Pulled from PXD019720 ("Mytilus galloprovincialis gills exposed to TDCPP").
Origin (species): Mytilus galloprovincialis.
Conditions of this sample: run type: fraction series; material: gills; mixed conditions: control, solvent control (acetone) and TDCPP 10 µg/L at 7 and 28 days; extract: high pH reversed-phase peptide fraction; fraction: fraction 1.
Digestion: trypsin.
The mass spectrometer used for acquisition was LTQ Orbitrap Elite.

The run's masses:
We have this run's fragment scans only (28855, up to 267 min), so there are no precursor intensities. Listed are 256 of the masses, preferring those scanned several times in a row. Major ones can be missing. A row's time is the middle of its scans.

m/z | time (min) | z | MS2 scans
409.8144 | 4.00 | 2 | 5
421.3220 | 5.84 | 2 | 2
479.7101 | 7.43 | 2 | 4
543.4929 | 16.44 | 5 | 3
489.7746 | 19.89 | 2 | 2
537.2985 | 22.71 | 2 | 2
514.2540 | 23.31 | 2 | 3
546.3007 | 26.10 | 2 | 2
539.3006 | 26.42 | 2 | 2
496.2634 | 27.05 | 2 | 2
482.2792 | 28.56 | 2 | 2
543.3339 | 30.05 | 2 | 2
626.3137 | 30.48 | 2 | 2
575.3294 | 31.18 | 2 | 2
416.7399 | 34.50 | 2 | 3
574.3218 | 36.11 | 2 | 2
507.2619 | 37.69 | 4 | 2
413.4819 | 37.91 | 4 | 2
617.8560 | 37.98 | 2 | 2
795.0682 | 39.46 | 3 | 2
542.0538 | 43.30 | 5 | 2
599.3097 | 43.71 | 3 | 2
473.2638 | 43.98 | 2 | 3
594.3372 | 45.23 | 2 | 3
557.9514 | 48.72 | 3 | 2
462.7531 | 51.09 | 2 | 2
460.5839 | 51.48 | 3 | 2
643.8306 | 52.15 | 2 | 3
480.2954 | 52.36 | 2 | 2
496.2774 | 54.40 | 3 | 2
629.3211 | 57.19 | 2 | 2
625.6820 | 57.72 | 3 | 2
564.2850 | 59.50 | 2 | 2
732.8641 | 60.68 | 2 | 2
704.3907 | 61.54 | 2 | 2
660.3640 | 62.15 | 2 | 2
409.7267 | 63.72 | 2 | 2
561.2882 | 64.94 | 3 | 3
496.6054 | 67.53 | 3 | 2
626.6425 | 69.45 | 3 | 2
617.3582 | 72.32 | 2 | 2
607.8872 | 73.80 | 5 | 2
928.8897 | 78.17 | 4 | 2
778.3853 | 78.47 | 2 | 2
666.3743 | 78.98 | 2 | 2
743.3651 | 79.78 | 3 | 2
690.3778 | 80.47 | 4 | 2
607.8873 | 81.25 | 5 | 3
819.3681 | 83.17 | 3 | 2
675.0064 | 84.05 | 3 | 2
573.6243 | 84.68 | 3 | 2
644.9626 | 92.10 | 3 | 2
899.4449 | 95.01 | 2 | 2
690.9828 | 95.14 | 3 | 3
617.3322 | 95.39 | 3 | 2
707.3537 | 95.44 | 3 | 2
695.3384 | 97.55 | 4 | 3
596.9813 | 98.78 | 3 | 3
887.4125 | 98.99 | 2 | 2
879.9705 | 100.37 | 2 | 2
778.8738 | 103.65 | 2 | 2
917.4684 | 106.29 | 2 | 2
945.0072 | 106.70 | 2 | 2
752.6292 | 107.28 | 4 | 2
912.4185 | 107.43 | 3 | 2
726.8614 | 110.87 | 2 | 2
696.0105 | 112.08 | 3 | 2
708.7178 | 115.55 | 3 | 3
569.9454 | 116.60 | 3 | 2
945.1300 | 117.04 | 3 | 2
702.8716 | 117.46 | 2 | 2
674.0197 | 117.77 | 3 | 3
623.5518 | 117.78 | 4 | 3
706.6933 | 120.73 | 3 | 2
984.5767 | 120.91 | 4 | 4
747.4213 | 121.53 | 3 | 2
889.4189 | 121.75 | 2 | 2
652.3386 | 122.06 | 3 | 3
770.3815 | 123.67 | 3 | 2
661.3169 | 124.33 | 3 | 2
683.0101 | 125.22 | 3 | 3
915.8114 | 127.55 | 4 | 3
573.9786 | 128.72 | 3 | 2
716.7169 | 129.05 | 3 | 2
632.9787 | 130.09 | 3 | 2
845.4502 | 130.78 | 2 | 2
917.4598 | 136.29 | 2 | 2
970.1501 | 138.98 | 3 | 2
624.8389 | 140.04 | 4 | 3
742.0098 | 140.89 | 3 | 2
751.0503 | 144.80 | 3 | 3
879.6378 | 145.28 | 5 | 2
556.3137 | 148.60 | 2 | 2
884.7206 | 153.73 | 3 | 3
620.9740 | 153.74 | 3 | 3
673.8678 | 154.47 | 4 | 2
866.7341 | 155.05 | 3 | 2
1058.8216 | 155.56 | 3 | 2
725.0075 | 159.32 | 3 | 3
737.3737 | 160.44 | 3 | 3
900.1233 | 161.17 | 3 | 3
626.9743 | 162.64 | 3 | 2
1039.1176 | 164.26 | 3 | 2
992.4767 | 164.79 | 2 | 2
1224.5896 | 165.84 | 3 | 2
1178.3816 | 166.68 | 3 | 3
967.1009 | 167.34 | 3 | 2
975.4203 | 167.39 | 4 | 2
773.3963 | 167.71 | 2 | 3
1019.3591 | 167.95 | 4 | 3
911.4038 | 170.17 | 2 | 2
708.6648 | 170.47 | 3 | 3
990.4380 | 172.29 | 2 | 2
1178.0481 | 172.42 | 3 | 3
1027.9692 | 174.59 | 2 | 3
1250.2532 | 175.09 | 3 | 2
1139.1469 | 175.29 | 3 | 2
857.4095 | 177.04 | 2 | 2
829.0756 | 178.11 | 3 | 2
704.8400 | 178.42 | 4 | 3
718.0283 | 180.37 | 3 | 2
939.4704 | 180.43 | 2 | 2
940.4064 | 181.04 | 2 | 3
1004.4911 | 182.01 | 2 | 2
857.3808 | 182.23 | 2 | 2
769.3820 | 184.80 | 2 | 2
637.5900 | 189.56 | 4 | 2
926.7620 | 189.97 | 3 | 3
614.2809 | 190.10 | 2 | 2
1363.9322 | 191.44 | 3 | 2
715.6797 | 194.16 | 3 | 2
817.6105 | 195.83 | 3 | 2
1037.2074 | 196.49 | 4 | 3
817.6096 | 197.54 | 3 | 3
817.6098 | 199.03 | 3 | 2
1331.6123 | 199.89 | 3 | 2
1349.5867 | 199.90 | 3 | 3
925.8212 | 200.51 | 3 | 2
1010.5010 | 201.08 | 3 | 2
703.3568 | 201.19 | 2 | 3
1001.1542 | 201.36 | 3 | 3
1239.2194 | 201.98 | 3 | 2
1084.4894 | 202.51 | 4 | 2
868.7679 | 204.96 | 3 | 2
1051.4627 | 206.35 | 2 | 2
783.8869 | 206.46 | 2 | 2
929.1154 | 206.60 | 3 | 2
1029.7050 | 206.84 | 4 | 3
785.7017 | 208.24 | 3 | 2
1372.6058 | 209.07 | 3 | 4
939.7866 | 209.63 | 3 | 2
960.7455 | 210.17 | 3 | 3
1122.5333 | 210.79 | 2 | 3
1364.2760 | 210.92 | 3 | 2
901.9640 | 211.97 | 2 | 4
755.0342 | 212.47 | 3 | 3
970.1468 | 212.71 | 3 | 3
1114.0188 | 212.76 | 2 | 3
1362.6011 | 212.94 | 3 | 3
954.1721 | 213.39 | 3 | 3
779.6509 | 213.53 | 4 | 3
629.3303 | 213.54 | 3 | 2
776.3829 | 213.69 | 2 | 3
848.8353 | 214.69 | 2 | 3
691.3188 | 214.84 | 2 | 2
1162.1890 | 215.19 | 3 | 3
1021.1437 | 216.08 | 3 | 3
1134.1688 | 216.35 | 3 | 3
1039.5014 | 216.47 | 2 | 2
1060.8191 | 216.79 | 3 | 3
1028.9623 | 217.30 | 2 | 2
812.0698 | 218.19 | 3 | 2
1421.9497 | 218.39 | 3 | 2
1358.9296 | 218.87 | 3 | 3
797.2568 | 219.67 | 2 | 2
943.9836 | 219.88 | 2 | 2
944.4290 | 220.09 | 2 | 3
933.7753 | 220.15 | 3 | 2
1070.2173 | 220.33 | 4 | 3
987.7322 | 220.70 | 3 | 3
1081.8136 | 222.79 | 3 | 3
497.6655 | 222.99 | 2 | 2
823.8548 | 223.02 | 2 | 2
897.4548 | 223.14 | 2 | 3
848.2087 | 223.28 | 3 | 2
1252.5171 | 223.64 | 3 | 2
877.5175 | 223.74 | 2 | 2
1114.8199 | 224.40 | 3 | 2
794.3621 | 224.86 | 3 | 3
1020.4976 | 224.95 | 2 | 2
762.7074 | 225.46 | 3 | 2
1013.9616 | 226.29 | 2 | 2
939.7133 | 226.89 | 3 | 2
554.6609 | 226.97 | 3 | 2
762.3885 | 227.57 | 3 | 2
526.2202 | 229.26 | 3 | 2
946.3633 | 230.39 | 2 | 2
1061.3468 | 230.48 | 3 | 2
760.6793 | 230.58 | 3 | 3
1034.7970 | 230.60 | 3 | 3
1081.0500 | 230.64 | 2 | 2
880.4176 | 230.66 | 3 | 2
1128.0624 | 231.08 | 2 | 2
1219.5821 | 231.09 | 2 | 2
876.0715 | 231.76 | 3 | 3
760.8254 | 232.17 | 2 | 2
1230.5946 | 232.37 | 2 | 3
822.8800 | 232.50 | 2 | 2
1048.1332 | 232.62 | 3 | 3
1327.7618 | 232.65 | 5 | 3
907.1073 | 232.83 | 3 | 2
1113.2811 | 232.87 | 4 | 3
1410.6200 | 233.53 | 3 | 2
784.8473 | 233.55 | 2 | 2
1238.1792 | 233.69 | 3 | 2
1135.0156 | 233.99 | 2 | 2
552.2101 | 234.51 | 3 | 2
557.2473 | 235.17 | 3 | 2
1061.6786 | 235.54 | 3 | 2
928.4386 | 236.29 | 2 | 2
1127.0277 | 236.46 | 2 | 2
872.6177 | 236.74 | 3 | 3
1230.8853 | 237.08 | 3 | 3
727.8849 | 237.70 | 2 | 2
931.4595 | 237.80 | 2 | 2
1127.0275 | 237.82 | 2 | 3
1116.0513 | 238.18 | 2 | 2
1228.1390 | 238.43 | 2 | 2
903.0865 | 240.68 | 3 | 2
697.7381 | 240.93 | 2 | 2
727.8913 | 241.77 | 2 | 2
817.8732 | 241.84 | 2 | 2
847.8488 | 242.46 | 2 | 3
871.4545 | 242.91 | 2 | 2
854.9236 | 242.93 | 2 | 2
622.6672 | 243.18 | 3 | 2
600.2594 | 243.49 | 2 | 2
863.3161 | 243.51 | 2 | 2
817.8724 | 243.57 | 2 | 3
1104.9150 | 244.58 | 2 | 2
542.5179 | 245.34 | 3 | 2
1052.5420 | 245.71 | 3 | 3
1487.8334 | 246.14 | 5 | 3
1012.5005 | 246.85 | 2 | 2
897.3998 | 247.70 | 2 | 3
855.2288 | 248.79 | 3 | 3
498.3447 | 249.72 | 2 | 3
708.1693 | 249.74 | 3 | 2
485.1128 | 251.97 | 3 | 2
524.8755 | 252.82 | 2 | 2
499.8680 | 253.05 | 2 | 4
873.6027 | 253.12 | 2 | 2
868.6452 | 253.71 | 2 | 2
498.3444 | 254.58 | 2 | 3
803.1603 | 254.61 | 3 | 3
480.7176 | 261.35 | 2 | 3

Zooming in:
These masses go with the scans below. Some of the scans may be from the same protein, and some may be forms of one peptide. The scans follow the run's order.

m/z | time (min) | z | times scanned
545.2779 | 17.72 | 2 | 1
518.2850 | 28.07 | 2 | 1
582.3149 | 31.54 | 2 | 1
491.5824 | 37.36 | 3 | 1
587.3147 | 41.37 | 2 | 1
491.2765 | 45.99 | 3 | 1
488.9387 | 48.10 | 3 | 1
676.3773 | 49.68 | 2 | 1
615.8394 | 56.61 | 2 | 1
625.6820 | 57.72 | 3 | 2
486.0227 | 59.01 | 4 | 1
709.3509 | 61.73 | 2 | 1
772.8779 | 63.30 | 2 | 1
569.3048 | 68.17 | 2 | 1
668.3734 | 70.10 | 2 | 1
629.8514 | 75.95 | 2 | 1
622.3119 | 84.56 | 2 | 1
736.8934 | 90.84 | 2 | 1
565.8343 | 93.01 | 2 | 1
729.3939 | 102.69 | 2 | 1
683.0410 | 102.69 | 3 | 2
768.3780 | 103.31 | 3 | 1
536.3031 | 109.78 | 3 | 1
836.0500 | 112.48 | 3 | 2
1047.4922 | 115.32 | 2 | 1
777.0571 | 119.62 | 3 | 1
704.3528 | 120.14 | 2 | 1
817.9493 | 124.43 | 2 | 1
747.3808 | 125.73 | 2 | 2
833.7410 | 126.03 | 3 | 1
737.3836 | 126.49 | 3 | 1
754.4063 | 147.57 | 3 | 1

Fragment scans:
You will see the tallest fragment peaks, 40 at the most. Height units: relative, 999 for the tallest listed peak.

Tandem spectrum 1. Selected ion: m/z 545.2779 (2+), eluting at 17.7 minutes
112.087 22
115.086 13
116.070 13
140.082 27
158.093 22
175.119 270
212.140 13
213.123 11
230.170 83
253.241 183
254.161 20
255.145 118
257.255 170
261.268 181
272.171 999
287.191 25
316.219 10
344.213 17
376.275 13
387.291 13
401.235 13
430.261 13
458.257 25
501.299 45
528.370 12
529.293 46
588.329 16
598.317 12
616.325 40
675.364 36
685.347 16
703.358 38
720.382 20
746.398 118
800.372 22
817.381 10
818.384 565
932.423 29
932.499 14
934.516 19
Peptide matches:
* (+229.16)-GGGGASSDPR	confident
Fragment matches: 272.171 [y2], 818.384 [b8], 175.119 [y1], 255.145 [y2-NH3], 230.170 [cleaved tag], 529.293 [b5], 501.299 [a5], 616.325 [b6], 703.358 [b7], 675.364 [a7], 287.191 [b1], 458.257 [b4], 800.372 [b8-H2O], 112.087 [immonium R-NH3], 158.093 [y1-NH3], 254.161 [y2-H2O], 344.213 [b2], 588.329 [a6], 685.347 [b7-H2O], 401.235 [b3], 430.261 [a4], 598.317 [b6-H2O], 316.219 [a2]

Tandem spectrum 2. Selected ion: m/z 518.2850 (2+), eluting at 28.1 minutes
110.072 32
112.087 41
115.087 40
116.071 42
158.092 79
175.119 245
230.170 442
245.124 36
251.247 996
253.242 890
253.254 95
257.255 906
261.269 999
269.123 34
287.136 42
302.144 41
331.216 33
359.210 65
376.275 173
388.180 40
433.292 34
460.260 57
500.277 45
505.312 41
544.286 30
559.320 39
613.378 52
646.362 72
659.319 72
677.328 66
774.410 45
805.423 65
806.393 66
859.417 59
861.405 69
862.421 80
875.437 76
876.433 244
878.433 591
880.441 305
Peptide matches:
* (+229.16)-ETVSAGSR	fairly confident
Fragment matches: 230.170 [cleaved tag], 175.119 [y1], 158.092 [y1-NH3], 646.362 [b4], 359.210 [b1], 460.260 [b2], 774.410 [b6], 112.087 [immonium R-NH3], 302.144 [y3-NH3], 559.320 [b3], 245.124 [y2-NH3], 331.216 [a1]

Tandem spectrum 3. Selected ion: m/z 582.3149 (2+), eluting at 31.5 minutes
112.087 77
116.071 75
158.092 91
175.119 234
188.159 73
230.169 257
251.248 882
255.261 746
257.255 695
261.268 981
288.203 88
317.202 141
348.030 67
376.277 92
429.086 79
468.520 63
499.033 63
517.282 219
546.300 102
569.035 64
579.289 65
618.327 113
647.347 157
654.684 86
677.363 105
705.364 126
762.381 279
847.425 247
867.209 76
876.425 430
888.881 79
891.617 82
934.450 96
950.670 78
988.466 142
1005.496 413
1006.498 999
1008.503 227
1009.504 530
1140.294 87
Peptide matches:
* (+229.16)-SAETSGNIR	confident
Fragment matches: 876.425 [b7], 762.381 [b6], 230.169 [cleaved tag], 847.425 [y8], 175.119 [y1], 517.282 [b3], 647.347 [y6], 317.202 [b1], 705.364 [b5], 618.327 [b4], 677.363 [a5], 546.300 [y5], 158.092 [y1-NH3], 288.203 [y2], 112.087 [immonium R-NH3]

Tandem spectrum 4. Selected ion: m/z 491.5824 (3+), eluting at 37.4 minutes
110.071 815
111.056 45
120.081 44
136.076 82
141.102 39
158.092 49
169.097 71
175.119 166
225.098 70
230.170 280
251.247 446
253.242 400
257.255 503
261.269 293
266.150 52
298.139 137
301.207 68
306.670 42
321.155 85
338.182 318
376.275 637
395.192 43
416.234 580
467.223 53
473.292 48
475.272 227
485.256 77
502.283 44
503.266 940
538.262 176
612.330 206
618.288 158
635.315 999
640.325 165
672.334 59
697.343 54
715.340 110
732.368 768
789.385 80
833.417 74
Peptide matches:
* (+229.16)-ADSHTPPAEYR	confident
Fragment matches: 635.315 [y5], 503.266 [b3], 110.071 [immonium H], 732.368 [y6], 416.234 [b2], 338.182 [y2], 230.170 [cleaved tag], 475.272 [a3], 612.330 [a4], 538.262 [y4], 175.119 [y1], 640.325 [b4], 618.288 [y5-NH3], 298.139 [int PAE], 715.340 [y6-NH3], 321.155 [y2-NH3], 136.076 [immonium Y], 485.256 [b3-H2O], 833.417 [y7], 169.097 [int PA], 225.098 [int SH], 301.207 [b1], 467.223 [y3], 266.150 [int PPA], 158.092 [y1-NH3], 395.192 [int PPAE], 141.102 [int PA-CO]

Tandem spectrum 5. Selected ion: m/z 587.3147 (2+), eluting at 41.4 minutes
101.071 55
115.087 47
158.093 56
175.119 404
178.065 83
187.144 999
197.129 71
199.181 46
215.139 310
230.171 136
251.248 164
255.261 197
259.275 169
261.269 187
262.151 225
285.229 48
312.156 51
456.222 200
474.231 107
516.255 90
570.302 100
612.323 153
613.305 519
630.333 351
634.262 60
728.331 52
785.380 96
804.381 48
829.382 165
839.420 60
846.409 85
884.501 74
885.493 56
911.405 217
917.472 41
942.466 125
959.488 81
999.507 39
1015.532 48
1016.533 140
Peptide matches:
* TLLTDPSRDR	fairly confident
Fragment matches: 187.144 [a2], 613.305 [y5-NH3], 175.119 [y1], 630.333 [y5], 215.139 [b2], 456.222 [int DPSR], 829.382 [y7-NH3], 612.323 [y5-H2O], 942.466 [y8-NH3], 516.255 [y4-NH3], 846.409 [y7], 959.488 [y8], 197.129 [b2-H2O], 158.093 [y1-NH3], 728.331 [y6-NH3], 999.507 [b9]

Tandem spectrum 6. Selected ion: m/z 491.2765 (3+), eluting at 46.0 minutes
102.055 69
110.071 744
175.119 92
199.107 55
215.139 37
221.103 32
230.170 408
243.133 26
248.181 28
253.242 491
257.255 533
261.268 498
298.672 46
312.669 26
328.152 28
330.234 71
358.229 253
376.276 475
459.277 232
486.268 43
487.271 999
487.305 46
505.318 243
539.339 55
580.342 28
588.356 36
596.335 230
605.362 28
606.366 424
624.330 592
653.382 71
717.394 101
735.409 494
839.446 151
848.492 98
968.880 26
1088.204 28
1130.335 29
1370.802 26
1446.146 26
Peptide matches:
* (+229.16)-QEHLETEK(+229.16)	confident
Fragment matches: 487.271 [b2], 110.071 [immonium H], 624.330 [b3], 735.409 [y4], 376.276 [y1], 606.366 [y3], 230.170 [cleaved tag], 358.229 [b1], 505.318 [y2], 459.277 [a2], 596.335 [a3], 717.394 [y4-H2O], 848.492 [y5], 330.234 [a1], 102.055 [immonium E], 487.305 [y2-H2O], 215.139 [int LE-CO], 588.356 [y3-H2O], 243.133 [int LE], 312.669 [b3²⁺]

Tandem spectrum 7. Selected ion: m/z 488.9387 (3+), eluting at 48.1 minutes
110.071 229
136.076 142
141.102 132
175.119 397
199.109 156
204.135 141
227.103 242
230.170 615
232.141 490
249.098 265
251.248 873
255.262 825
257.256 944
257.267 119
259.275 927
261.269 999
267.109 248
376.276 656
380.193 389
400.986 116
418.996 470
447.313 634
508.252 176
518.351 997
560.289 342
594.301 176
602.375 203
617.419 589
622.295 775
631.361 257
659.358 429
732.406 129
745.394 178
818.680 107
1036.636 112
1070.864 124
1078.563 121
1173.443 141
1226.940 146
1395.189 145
Peptide matches:
* EHLQNPEVAAK(+229.16)	confident
Fragment matches: 518.351 [y3], 622.295 [b5], 376.276 [y1], 447.313 [y2], 230.170 [cleaved tag], 617.419 [y4], 380.193 [b3], 249.098 [b2-H2O], 267.109 [b2], 110.071 [immonium H], 508.252 [b4], 594.301 [a5]

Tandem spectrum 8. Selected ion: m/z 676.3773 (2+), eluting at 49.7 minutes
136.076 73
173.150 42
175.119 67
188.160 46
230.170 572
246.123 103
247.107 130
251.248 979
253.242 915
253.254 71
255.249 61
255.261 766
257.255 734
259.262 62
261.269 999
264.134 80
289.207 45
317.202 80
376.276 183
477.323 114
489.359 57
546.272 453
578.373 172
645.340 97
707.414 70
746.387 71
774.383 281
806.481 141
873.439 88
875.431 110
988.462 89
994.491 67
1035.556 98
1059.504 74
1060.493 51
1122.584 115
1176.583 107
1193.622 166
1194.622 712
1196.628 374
Peptide matches:
* (+229.16)-SGGDVETTK(+229.16)	confident
Fragment matches: 230.170 [cleaved tag], 546.272 [b4], 774.383 [b6], 376.276 [y1], 578.373 [y3], 806.481 [y5], 477.323 [y2], 875.431 [b7], 1035.556 [y8], 645.340 [b5], 317.202 [b1], 746.387 [a6], 707.414 [y4], 289.207 [a1]

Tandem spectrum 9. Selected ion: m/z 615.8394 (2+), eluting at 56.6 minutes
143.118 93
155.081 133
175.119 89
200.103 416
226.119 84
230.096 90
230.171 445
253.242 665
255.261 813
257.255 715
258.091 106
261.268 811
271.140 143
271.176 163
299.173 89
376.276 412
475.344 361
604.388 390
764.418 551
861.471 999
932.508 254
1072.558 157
Peptide matches:
* AGAVAPC(+57.02)EVK(+229.16)	confident
Fragment matches: 861.471 [y5], 764.418 [y4], 230.171 [cleaved tag], 200.103 [b3], 376.276 [y1], 604.388 [y3], 475.344 [y2], 932.508 [y6], 271.176 [a4], 258.091 [int PC(+57.02)], 230.096 [int PC(+57.02)-CO], 299.173 [b4]

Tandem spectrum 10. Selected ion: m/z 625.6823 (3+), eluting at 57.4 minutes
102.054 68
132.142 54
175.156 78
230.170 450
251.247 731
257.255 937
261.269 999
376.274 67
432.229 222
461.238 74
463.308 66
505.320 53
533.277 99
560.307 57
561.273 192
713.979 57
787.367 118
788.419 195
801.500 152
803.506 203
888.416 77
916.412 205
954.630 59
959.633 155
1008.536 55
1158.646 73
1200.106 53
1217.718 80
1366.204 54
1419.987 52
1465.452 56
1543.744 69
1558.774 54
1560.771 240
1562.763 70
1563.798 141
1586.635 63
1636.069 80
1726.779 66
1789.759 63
Peptide matches:
* (+229.16)-SDEPEEPK(+229.16)EK(+229.16)	confident
Fragment matches: 230.170 [cleaved tag], 432.229 [b2], 916.412 [b6], 561.273 [b3], 959.633 [y4], 787.367 [b5], 533.277 [a3], 1217.718 [y6], 888.416 [a6], 102.054 [immonium E], 376.274 [y1], 505.320 [y2]

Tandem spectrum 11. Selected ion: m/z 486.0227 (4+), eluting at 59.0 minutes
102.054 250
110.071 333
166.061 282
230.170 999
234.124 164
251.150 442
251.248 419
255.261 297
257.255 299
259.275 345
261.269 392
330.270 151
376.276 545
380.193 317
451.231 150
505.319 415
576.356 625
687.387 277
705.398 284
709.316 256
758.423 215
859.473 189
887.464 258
Peptide matches:
* IHEAEEAK(+229.16)VEAEK(+229.16)	confident
Fragment matches: 230.170 [cleaved tag], 576.356 [y3], 376.276 [y1], 251.150 [b2], 505.319 [y2], 110.071 [immonium H], 380.193 [b3], 705.398 [y4], 687.387 [y4-H2O], 709.316 [b6], 102.054 [immonium E], 451.231 [b4]

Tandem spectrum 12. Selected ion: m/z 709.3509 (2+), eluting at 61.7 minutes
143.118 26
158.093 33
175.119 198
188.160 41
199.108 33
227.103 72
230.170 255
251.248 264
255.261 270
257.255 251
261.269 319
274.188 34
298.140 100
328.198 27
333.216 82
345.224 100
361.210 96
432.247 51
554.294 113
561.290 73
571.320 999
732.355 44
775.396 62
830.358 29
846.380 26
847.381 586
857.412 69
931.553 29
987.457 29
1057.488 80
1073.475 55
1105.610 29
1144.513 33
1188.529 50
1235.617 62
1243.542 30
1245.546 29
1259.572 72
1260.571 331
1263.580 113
Peptide matches:
* (+229.16)-MAEGNDPEAVR	confident
Fragment matches: 571.320 [y5], 847.381 [b6], 230.170 [cleaved tag], 175.119 [y1], 554.294 [y5-NH3], 298.140 [int PEA], 345.224 [y3], 361.210 [b1], 333.216 [a1], 1057.488 [y10], 561.290 [b3], 227.103 [int PE], 857.412 [y8], 1073.475 [b8], 432.247 [b2], 732.355 [b5], 274.188 [y2], 1144.513 [b9], 158.093 [y1-NH3], 199.108 [int PE-CO], 830.358 [b6-NH3], 328.198 [y3-NH3]

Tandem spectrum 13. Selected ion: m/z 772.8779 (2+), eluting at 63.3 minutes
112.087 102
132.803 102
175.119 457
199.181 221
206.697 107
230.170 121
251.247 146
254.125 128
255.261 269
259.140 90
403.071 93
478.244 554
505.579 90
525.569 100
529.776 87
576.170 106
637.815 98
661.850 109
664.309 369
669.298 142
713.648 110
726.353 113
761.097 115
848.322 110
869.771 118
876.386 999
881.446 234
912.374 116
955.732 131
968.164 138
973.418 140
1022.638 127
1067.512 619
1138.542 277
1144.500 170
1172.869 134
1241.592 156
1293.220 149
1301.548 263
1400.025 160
Peptide matches:
* LLGDNRPDADAMTR	fairly confident
Fragment matches: 876.386 [y8], 1067.512 [b10], 478.244 [y4], 175.119 [y1], 664.309 [y6], 1138.542 [b11], 1301.548 [y12-NH3], 881.446 [b8], 199.181 [a2], 112.087 [immonium R-NH3], 259.140 [y2-NH3]

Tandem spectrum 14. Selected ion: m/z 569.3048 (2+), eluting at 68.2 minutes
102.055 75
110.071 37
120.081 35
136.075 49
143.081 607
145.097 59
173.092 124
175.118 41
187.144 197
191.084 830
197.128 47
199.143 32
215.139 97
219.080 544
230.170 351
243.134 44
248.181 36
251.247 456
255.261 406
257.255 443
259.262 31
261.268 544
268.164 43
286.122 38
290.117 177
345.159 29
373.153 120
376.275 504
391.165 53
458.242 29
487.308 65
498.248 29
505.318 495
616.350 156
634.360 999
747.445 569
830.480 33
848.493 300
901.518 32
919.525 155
Peptide matches:
* SMATLEEK(+229.16)	confident
Fragment matches: 634.360 [y3], 191.084 [a2], 747.445 [y4], 219.080 [b2], 376.275 [y1], 505.318 [y2], 230.170 [cleaved tag], 848.493 [y5], 187.144 [int TL-CO], 290.117 [b3], 616.350 [y3-H2O], 919.525 [y6], 173.092 [int AT], 373.153 [b4-H2O], 215.139 [int TL], 102.055 [immonium E], 487.308 [y2-H2O], 145.097 [int AT-CO], 391.165 [b4], 197.128 [int TL-H2O], 243.134 [int LE], 830.480 [y5-H2O], 901.518 [y6-H2O]

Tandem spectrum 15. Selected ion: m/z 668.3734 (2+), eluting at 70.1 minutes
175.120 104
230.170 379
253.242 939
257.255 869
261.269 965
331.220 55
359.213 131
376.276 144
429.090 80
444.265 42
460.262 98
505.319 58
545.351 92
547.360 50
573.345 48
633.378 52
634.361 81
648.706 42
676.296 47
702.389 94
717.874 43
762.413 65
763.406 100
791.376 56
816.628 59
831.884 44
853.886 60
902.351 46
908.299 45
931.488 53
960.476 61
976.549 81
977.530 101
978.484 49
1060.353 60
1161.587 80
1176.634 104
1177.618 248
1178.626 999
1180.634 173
Peptide matches:
* (+229.16)-ETLEEEK(+229.16)	fairly confident
Fragment matches: 230.170 [cleaved tag], 376.276 [y1], 359.213 [b1], 977.530 [y6], 763.406 [y4], 460.262 [b2], 702.389 [b4], 545.351 [a3], 634.361 [y3], 960.476 [b6], 505.319 [y2], 331.220 [a1], 573.345 [b3]

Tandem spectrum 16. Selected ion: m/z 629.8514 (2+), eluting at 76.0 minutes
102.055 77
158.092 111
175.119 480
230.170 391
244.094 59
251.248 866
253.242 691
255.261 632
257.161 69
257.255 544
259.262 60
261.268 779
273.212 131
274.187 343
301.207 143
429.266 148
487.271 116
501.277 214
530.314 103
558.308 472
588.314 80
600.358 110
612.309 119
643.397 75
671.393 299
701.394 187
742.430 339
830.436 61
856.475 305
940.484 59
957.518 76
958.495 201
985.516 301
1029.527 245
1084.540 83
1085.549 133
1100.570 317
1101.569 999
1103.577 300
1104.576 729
Peptide matches:
* (+229.16)-AQEIANEVR	confident
Fragment matches: 175.119 [y1], 558.308 [b3], 230.170 [cleaved tag], 274.187 [y2], 742.430 [b5], 856.475 [b6], 985.516 [b7], 671.393 [b4], 958.495 [y8], 701.394 [y6], 429.266 [b2], 301.207 [b1], 273.212 [a1], 158.092 [y1-NH3], 530.314 [a3], 588.314 [y5], 102.055 [immonium E], 957.518 [a7], 643.397 [a4], 257.161 [y2-NH3], 830.436 [y7], 940.484 [y8-H2O]

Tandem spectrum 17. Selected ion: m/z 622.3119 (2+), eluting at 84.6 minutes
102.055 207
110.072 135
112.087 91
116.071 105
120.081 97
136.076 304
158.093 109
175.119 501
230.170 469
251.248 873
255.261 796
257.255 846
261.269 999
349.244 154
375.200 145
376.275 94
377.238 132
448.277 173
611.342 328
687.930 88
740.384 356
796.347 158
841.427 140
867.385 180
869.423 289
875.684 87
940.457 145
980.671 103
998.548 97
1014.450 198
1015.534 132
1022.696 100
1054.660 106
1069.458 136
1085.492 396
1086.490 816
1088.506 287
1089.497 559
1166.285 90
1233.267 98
Peptide matches:
* (+229.16)-FAYEEAER	confident
Fragment matches: 175.119 [y1], 230.170 [cleaved tag], 740.384 [b4], 611.342 [b3], 136.076 [immonium Y], 869.423 [b5], 102.055 [immonium E], 867.385 [y7], 448.277 [b2], 796.347 [y6], 349.244 [a1], 375.200 [y3], 940.457 [b6], 841.427 [a5], 377.238 [b1], 158.093 [y1-NH3], 120.081 [immonium F], 112.087 [immonium R-NH3]

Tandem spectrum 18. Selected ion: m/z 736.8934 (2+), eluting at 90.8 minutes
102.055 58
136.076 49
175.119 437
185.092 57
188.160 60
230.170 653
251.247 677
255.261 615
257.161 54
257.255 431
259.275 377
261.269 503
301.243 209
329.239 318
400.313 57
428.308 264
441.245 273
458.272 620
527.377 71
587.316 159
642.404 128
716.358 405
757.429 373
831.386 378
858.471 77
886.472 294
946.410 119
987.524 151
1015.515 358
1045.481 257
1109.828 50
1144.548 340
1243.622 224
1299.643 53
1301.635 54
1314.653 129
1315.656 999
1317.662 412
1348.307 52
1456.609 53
Peptide matches:
* (+229.16)-VVVDDEEPSVR	confident
Fragment matches: 230.170 [cleaved tag], 458.272 [y4], 175.119 [y1], 716.358 [y6], 831.386 [y7], 757.429 [b5], 1015.515 [b7], 1144.548 [y10], 329.239 [b1], 886.472 [b6], 441.245 [y4-NH3], 428.308 [b2], 1045.481 [y9], 301.243 [a1], 587.316 [y5], 987.524 [a7], 642.404 [b4], 946.410 [y8], 527.377 [b3], 102.055 [immonium E], 185.092 [int PS], 400.313 [a2], 257.161 [y2-NH3]

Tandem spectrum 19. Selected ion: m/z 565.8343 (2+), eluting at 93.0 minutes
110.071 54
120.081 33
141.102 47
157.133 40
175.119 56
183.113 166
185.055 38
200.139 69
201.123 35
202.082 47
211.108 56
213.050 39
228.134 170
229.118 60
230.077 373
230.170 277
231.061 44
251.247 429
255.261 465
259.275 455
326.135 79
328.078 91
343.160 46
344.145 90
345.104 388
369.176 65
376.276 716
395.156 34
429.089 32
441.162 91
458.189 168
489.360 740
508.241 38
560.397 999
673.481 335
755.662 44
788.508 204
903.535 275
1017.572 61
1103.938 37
Peptide matches:
* INDDLALK(+229.16)	confident
Fragment matches: 560.397 [y3], 489.360 [y2], 376.276 [y1], 345.104 [int NDD], 230.077 [int ND], 673.481 [y4], 230.170 [cleaved tag], 903.535 [y6], 788.508 [y5], 228.134 [b2], 458.189 [b4], 441.162 [b4-NH3], 344.145 [int DDL], 326.135 [b3-NH3], 200.139 [a2], 1017.572 [y7], 229.118 [int DL], 211.108 [b2-NH3], 202.082 [int ND-CO], 343.160 [b3], 231.061 [int DD], 201.123 [int DL-CO]

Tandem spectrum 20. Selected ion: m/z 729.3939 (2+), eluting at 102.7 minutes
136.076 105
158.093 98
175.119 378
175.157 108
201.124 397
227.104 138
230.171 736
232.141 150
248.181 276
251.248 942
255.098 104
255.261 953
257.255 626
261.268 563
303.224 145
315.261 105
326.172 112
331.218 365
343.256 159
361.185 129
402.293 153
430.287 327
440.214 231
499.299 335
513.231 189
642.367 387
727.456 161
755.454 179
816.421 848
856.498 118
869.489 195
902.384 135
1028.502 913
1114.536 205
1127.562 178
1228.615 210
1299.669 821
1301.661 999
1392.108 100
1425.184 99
Peptide matches:
* (+229.16)-TVPDINVEEGR	confident
Fragment matches: 1028.502 [y9], 816.421 [y7], 230.171 [cleaved tag], 642.367 [b4], 175.119 [y1], 331.218 [b1], 430.287 [b2], 440.214 [int PDIN], 869.489 [b6], 755.454 [b5], 1127.562 [y10], 727.456 [a5], 402.293 [a2], 232.141 [y2], 303.224 [a1], 361.185 [y3], 326.172 [int PDI], 158.093 [y1-NH3]

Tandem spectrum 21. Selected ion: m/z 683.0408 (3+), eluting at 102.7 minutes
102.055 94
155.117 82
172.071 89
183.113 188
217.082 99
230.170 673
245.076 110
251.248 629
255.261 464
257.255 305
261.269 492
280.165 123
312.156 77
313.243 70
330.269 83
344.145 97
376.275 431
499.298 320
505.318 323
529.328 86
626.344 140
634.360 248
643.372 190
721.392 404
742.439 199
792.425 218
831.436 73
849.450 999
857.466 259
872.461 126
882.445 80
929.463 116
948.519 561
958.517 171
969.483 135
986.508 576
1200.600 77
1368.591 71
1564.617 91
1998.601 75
Peptide matches:
* NGNK(+229.16)VDEIVGASEEK(+229.16)	confident
Fragment matches: 849.450 [y6], 230.170 [cleaved tag], 986.508 [b7], 948.519 [y7], 376.275 [y1], 721.392 [y4], 505.318 [y2], 857.466 [b6], 634.360 [y3], 792.425 [y5], 742.439 [b5], 643.372 [b4], 958.517 [y14-NH3²⁺], 626.344 [b4-NH3], 969.483 [b7-NH3], 245.076 [int DE], 217.082 [int SE], 344.145 [int VDE], 102.055 [immonium E], 172.071 [b2], 529.328 [int GNK(+229.16)], 831.436 [y6-H2O]

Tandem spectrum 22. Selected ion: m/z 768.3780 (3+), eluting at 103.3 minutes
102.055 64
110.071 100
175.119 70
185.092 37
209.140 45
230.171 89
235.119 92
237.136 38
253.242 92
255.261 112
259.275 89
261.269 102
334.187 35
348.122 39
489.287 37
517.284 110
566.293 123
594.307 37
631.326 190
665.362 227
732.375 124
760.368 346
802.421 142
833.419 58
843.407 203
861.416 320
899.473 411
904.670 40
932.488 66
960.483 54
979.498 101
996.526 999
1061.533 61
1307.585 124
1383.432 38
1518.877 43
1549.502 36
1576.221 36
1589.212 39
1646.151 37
Peptide matches:
* (+229.16)-TGENETVTMDPPHVYVER	confident
Fragment matches: 996.526 [y8], 899.473 [y7], 760.368 [b5], 861.416 [b6], 665.362 [y5], 843.407 [b6-H2O], 631.326 [b4], 802.421 [y6], 732.375 [a5], 566.293 [y4], 517.284 [b3], 979.498 [y8-NH3], 110.071 [immonium H], 235.119 [int PH], 230.171 [cleaved tag], 175.119 [y1], 932.488 [a7], 102.055 [immonium E], 1061.533 [b8], 833.419 [a6], 960.483 [b7], 209.140 [int HV-CO], 348.122 [int TMD], 237.136 [int HV], 489.287 [a3], 594.307 [int PPHVY], 334.187 [int PHV]

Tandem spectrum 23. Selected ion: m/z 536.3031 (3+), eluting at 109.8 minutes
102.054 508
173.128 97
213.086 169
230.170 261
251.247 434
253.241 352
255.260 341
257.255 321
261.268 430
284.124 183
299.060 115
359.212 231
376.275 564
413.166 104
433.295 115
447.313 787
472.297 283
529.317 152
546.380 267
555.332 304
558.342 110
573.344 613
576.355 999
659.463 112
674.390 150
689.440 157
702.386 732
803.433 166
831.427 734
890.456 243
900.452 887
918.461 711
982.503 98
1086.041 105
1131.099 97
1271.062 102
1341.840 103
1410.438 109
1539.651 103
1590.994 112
Peptide matches:
* (+229.16)-ELTEESLEAK(+229.16)	confident
Fragment matches: 576.355 [y3], 900.452 [b6-H2O], 447.313 [y2], 831.427 [b5], 702.386 [b4], 918.461 [b6], 573.344 [b3], 376.275 [y1], 102.054 [immonium E], 555.332 [b3-H2O], 472.297 [b2], 230.170 [cleaved tag], 359.212 [b1], 803.433 [a5], 689.440 [y4], 674.390 [a4], 558.342 [y3-H2O]

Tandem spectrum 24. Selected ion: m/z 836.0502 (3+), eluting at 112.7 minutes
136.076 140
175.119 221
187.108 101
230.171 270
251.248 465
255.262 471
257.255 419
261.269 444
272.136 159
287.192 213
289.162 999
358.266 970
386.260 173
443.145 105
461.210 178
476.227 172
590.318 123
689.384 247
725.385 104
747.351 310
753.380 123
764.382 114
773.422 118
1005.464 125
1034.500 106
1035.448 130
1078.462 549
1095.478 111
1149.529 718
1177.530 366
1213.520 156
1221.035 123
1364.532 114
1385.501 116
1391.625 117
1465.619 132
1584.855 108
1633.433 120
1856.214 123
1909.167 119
Peptide matches:
* (+229.16)-GVM(+15.99)GYTEDDVVSEDFRGDNR	confident
Fragment matches: 289.162 [y2], 358.266 [a2], 1149.529 [b9-CH4SO], 1078.462 [y9-NH3], 1177.530 [y10-NH3], 747.351 [y6-NH3], 230.171 [cleaved tag], 689.384 [b5-CH4SO], 175.119 [y1], 287.192 [b1], 461.210 [y4], 386.260 [b2], 476.227 [int DFRG], 272.136 [y2-NH3], 1213.520 [b9], 136.076 [immonium Y], 590.318 [b4], 753.380 [b5], 1391.625 [y12-NH3], 764.382 [y6], 1095.478 [y9], 1034.500 [b8-CH4SO], 725.385 [a5], 187.108 [int VS]

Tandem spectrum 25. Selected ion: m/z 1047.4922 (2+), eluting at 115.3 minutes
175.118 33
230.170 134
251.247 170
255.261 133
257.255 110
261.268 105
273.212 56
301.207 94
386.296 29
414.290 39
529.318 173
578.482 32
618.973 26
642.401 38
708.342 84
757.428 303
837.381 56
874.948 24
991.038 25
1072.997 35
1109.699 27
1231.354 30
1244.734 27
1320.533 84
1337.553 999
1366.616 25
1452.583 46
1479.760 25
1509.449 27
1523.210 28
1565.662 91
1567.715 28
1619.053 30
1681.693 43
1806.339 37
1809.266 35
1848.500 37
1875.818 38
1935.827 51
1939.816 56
Peptide matches:
* (+229.16)-ALDLDPNC(+57.02)EEANQGYR	confident
Fragment matches: 1337.553 [y11], 757.428 [b5], 529.318 [b3], 230.170 [cleaved tag], 301.207 [b1], 1565.662 [y13], 708.342 [y6], 1320.533 [y11-NH3], 273.212 [a1], 837.381 [y7], 1452.583 [y12], 414.290 [b2], 642.401 [b4], 175.118 [y1], 386.296 [a2]

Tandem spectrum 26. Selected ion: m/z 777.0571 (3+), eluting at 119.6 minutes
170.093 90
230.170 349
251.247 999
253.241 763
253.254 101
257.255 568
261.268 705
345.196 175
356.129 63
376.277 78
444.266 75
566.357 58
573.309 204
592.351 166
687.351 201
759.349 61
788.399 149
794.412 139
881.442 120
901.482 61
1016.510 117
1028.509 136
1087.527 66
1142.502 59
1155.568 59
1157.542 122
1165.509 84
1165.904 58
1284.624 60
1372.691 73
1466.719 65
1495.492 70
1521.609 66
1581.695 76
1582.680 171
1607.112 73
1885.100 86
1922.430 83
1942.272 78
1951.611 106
Peptide matches:
* (+229.16)-DVENTIDREFSSDSEK(+229.16)	confident
Fragment matches: 230.170 [cleaved tag], 573.309 [b3], 687.351 [b4], 345.196 [b1], 592.351 [y3], 788.399 [b5], 794.412 [y5], 1028.509 [y7], 881.442 [y6], 1016.510 [b7], 376.277 [y1], 444.266 [b2], 901.482 [b6], 1284.624 [b9-NH3]

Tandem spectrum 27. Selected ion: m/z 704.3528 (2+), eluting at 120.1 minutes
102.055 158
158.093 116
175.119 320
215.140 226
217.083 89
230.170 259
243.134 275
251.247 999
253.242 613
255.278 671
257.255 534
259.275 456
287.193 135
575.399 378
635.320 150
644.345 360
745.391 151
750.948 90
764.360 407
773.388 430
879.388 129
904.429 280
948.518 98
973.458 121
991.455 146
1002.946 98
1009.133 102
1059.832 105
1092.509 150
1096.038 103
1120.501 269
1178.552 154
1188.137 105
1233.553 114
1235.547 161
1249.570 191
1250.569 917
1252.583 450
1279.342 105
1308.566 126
Peptide matches:
* (+229.16)-GLEDEMSELR	confident
Fragment matches: 773.388 [b5], 764.360 [y6], 644.345 [b4], 175.119 [y1], 904.429 [b6], 1120.501 [b8], 230.170 [cleaved tag], 102.055 [immonium E], 745.391 [a5], 1092.509 [a8], 635.320 [y5], 991.455 [b7], 287.193 [b1], 879.388 [y7], 973.458 [b7-H2O], 158.093 [y1-NH3]

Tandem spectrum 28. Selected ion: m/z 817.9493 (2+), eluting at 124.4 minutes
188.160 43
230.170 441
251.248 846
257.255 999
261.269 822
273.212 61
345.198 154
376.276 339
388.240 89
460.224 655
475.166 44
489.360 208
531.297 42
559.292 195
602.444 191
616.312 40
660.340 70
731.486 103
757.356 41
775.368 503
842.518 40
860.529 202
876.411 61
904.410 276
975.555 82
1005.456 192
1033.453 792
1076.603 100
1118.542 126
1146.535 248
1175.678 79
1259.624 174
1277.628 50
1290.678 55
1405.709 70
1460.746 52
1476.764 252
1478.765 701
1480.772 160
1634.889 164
Peptide matches:
* (+229.16)-DDVTDEELLK(+229.16)	confident
Fragment matches: 1033.453 [b7], 460.224 [b2], 775.368 [b5], 230.170 [cleaved tag], 376.276 [y1], 904.410 [b6], 1146.535 [b8], 489.360 [y2], 860.529 [y5], 559.292 [b3], 1005.456 [a7], 602.444 [y3], 1259.624 [b9], 1634.889 [prec], 345.198 [b1], 1118.542 [a8], 731.486 [y4], 1076.603 [y7], 975.555 [y6], 1175.678 [y8], 660.340 [b4], 876.411 [a6], 475.166 [int TDEE], 531.297 [a3], 757.356 [b5-H2O], 842.518 [y5-H2O]

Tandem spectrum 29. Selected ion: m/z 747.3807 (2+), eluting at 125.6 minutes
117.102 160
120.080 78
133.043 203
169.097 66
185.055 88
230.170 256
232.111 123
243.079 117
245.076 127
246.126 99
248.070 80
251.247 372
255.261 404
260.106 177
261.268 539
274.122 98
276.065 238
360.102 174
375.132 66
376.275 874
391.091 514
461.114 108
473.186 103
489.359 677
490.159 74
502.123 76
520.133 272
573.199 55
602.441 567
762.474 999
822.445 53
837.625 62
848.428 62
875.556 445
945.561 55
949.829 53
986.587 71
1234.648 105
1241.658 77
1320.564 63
Peptide matches:
* VC(+57.02)DDELC(+57.02)LIK(+229.16)	confident
Fragment matches: 762.474 [y4], 376.275 [y1], 489.359 [y2], 602.441 [y3], 391.091 [int C(+57.02)DD], 875.556 [y5], 520.133 [int C(+57.02)DDE], 230.170 [cleaved tag], 276.065 [int C(+57.02)D], 133.043 [immonium C(cam)], 260.106 [b2], 360.102 [int DDE], 245.076 [int DE], 232.111 [a2], 1234.648 [y8], 473.186 [int DDEL], 246.126 [int LC(+57.02)-CO], 274.122 [int LC(+57.02)], 248.070 [int C(+57.02)D-CO], 490.159 [b4], 986.587 [y6-H2O], 375.132 [b3]

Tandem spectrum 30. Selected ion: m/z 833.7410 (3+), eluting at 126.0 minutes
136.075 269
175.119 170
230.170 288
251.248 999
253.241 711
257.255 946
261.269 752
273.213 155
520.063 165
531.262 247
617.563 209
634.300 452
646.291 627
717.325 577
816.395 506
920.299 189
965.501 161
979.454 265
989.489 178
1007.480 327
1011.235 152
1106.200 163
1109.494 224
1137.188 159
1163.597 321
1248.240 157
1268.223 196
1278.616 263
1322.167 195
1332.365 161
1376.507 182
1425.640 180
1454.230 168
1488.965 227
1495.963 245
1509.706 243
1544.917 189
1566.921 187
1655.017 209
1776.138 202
Peptide matches:
* (+229.16)-DADDAVYELN(+0.98)GK(+229.16)DLC(+57.02)GER	fairly confident
Fragment matches: 646.291 [b4], 717.325 [b5], 816.395 [b6], 634.300 [y5], 1163.597 [y8], 230.170 [cleaved tag], 136.075 [immonium Y], 979.454 [b7], 1278.616 [y9], 531.262 [b3], 175.119 [y1]

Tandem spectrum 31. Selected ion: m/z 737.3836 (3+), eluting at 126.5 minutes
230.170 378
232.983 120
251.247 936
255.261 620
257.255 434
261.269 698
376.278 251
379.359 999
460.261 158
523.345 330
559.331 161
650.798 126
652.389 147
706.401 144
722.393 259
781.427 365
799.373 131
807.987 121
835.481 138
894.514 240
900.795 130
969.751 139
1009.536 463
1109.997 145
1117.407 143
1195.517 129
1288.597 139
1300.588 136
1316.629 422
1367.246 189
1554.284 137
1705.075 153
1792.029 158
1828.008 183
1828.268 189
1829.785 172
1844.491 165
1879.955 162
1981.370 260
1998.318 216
Peptide matches:
* (+229.16)-ADRDESGQLDLEEFK(+229.16)	fairly confident
Fragment matches: 1009.536 [y6], 1316.629 [b10], 230.170 [cleaved tag], 781.427 [y4], 523.345 [y2], 376.278 [y1], 894.514 [y5], 652.389 [y3], 799.373 [b5-NH3]

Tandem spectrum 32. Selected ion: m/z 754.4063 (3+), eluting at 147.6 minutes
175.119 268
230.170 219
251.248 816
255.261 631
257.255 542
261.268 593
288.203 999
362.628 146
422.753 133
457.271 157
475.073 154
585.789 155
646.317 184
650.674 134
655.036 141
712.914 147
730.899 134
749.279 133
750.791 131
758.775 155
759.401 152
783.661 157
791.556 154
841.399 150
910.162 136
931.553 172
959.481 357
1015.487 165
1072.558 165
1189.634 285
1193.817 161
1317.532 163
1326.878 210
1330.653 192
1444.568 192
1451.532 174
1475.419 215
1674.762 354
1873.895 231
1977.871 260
Peptide matches:
* (+229.16)-K(+229.16)NTEEEIAELENDIR	confident
Fragment matches: 288.203 [y2], 959.481 [y8], 1674.762 [y14], 1189.634 [b6], 175.119 [y1], 230.170 [cleaved tag], 1330.653 [y11], 646.317 [y5], 931.553 [b4], 1072.558 [y9], 457.271 [b4-H2O²⁺], 759.401 [y6]

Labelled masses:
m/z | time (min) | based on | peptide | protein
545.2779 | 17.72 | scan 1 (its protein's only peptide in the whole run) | (+229.16)-GGGGASSDPR | Wiskott-Aldrich syndrome protein (A0A8B6BI43) (rests on one peptide)
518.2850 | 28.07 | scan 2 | (+229.16)-ETVSAGSR | Pericentriolar material 1 protein (A0A8B6DK06)
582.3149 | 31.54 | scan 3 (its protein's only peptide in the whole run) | (+229.16)-SAETSGNIR | THD domain-containing protein (A0A8B6FWS3) (rests on one peptide)
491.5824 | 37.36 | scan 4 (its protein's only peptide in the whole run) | (+229.16)-ADSHTPPAEYR | F-box protein 36 (A0A8B6GJP2) (rests on one peptide)
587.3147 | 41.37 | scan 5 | TLLTDPSRDR | Uncharacterized protein (A0A8B6D786)
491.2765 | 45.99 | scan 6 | (+229.16)-QEHLETEK(+229.16) | Kinesin-like protein (A0A8B6GL53)
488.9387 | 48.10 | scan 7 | EHLQNPEVAAK(+229.16) | Stress-induced-phosphoprotein 1 (A0A8B6HJH3)
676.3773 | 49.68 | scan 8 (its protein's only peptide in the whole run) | (+229.16)-SGGDVETTK(+229.16) | Putative transcription factor (A0A8B6G567) (rests on one peptide)
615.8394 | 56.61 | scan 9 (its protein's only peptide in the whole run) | AGAVAPC(+57.02)EVK(+229.16) | 60S acidic ribosomal protein P0 (B6ZCB2) (rests on one peptide)
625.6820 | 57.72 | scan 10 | (+229.16)-SDEPEEPK(+229.16)EK(+229.16) | Uncharacterized protein (A0A8B6CTR6)
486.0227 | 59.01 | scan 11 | IHEAEEAK(+229.16)VEAEK(+229.16) | Poly [ADP-ribose] polymerase (A0A8B6H7E1)
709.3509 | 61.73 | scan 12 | (+229.16)-MAEGNDPEAVR | Stress-induced-phosphoprotein 1 (A0A8B6HJH3)
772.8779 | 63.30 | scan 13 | LLGDNRPDADAMTR | Uncharacterized protein (A0A8B6C5U0)
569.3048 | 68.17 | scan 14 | SMATLEEK(+229.16) | Radixin (A0A8B6D723)
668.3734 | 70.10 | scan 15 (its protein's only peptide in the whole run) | (+229.16)-ETLEEEK(+229.16) | GLTSCR protein conserved domain-containing protein (A0A8B6CW53) (rests on one peptide)
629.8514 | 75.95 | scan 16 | (+229.16)-AQEIANEVR | Dynein heavy chain, axonemal (A0A8B6GFB5)
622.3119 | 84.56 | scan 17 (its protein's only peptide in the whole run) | (+229.16)-FAYEEAER | Uncharacterized protein (A0A8B6C256) (rests on one peptide)
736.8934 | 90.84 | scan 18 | (+229.16)-VVVDDEEPSVR | Collagen, type IV, alpha (A0A8B6EZ83)
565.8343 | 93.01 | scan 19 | INDDLALK(+229.16) | Tektin (A0A8B6CY60)
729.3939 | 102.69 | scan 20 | (+229.16)-TVPDINVEEGR | Uncharacterized protein (A0A8B6C5U0)
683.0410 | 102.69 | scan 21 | NGNK(+229.16)VDEIVGASEEK(+229.16) | Thioredoxin (A0A8B6H5W0)
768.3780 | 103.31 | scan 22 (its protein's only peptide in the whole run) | (+229.16)-TGENETVTMDPPHVYVER | Nucleoside diphosphate kinase homolog 5 (A0A8B6DBB7) (rests on one peptide)
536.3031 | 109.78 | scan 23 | (+229.16)-ELTEESLEAK(+229.16) | Tektin (A0A8B6CY60)
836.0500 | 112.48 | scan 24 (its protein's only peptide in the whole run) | (+229.16)-GVM(+15.99)GYTEDDVVSEDFRGDNR | Glyceraldehyde-3-phosphate dehydrogenase (A0A8B6DZ81) (rests on one peptide)
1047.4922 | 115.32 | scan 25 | (+229.16)-ALDLDPNC(+57.02)EEANQGYR | Stress-induced-phosphoprotein 1 (A0A8B6HJH3)
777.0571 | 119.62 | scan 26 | (+229.16)-DVENTIDREFSSDSEK(+229.16) | Annexin (A0A8B6CGX2)
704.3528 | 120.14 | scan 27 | (+229.16)-GLEDEMSELR | Collagen, type IV, alpha (A0A8B6EZ83)
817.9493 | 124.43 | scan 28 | (+229.16)-DDVTDEELLK(+229.16) | Uncharacterized protein (A0A8B6D786)
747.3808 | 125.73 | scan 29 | VC(+57.02)DDELC(+57.02)LIK(+229.16) | T-complex protein 1 subunit alpha (A0A8B6DIG2)
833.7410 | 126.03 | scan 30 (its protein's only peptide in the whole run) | (+229.16)-DADDAVYELN(+0.98)GK(+229.16)DLC(+57.02)GER | Splicing factor, arginine/serine-rich 4/5/6 (A0A8B6FSC3) (rests on one peptide)
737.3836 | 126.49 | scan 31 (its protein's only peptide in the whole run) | (+229.16)-ADRDESGQLDLEEFK(+229.16) | EF-hand domain-containing protein (A0A8B6H932) (rests on one peptide)
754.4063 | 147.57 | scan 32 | (+229.16)-K(+229.16)NTEEEIAELENDIR | Tektin (A0A8B6CY60)

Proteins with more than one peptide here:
- Scans 5 and 28: 2 peptides of Uncharacterized protein (MGAL_10B077959, A0A8B6D786). These scans cover residues 21-40 of its 169 residues.
- Scans 7, 12 and 25: 3 peptides of Stress-induced-phosphoprotein 1 (MGAL_10B006565, A0A8B6HJH3). These scans cover residues 471-486, 490-500 and 534-544 of its 557 residues.
- Scans 13 and 20: 2 peptides of Uncharacterized protein (MGAL_10B086790, A0A8B6C5U0). These scans cover residues 69-82 and 160-170 of its 209 residues.
- Scans 18 and 27: 2 peptides of Collagen, type IV, alpha (MGAL_10B056450, A0A8B6EZ83). These scans cover residues 28-37 and 52-62 of its 292 residues.
- Scans 19, 23 and 32: 3 peptides of Tektin (MGAL_10B039022, A0A8B6CY60). These scans cover residues 96-105, 283-297 and 372-379 of its 422 residues.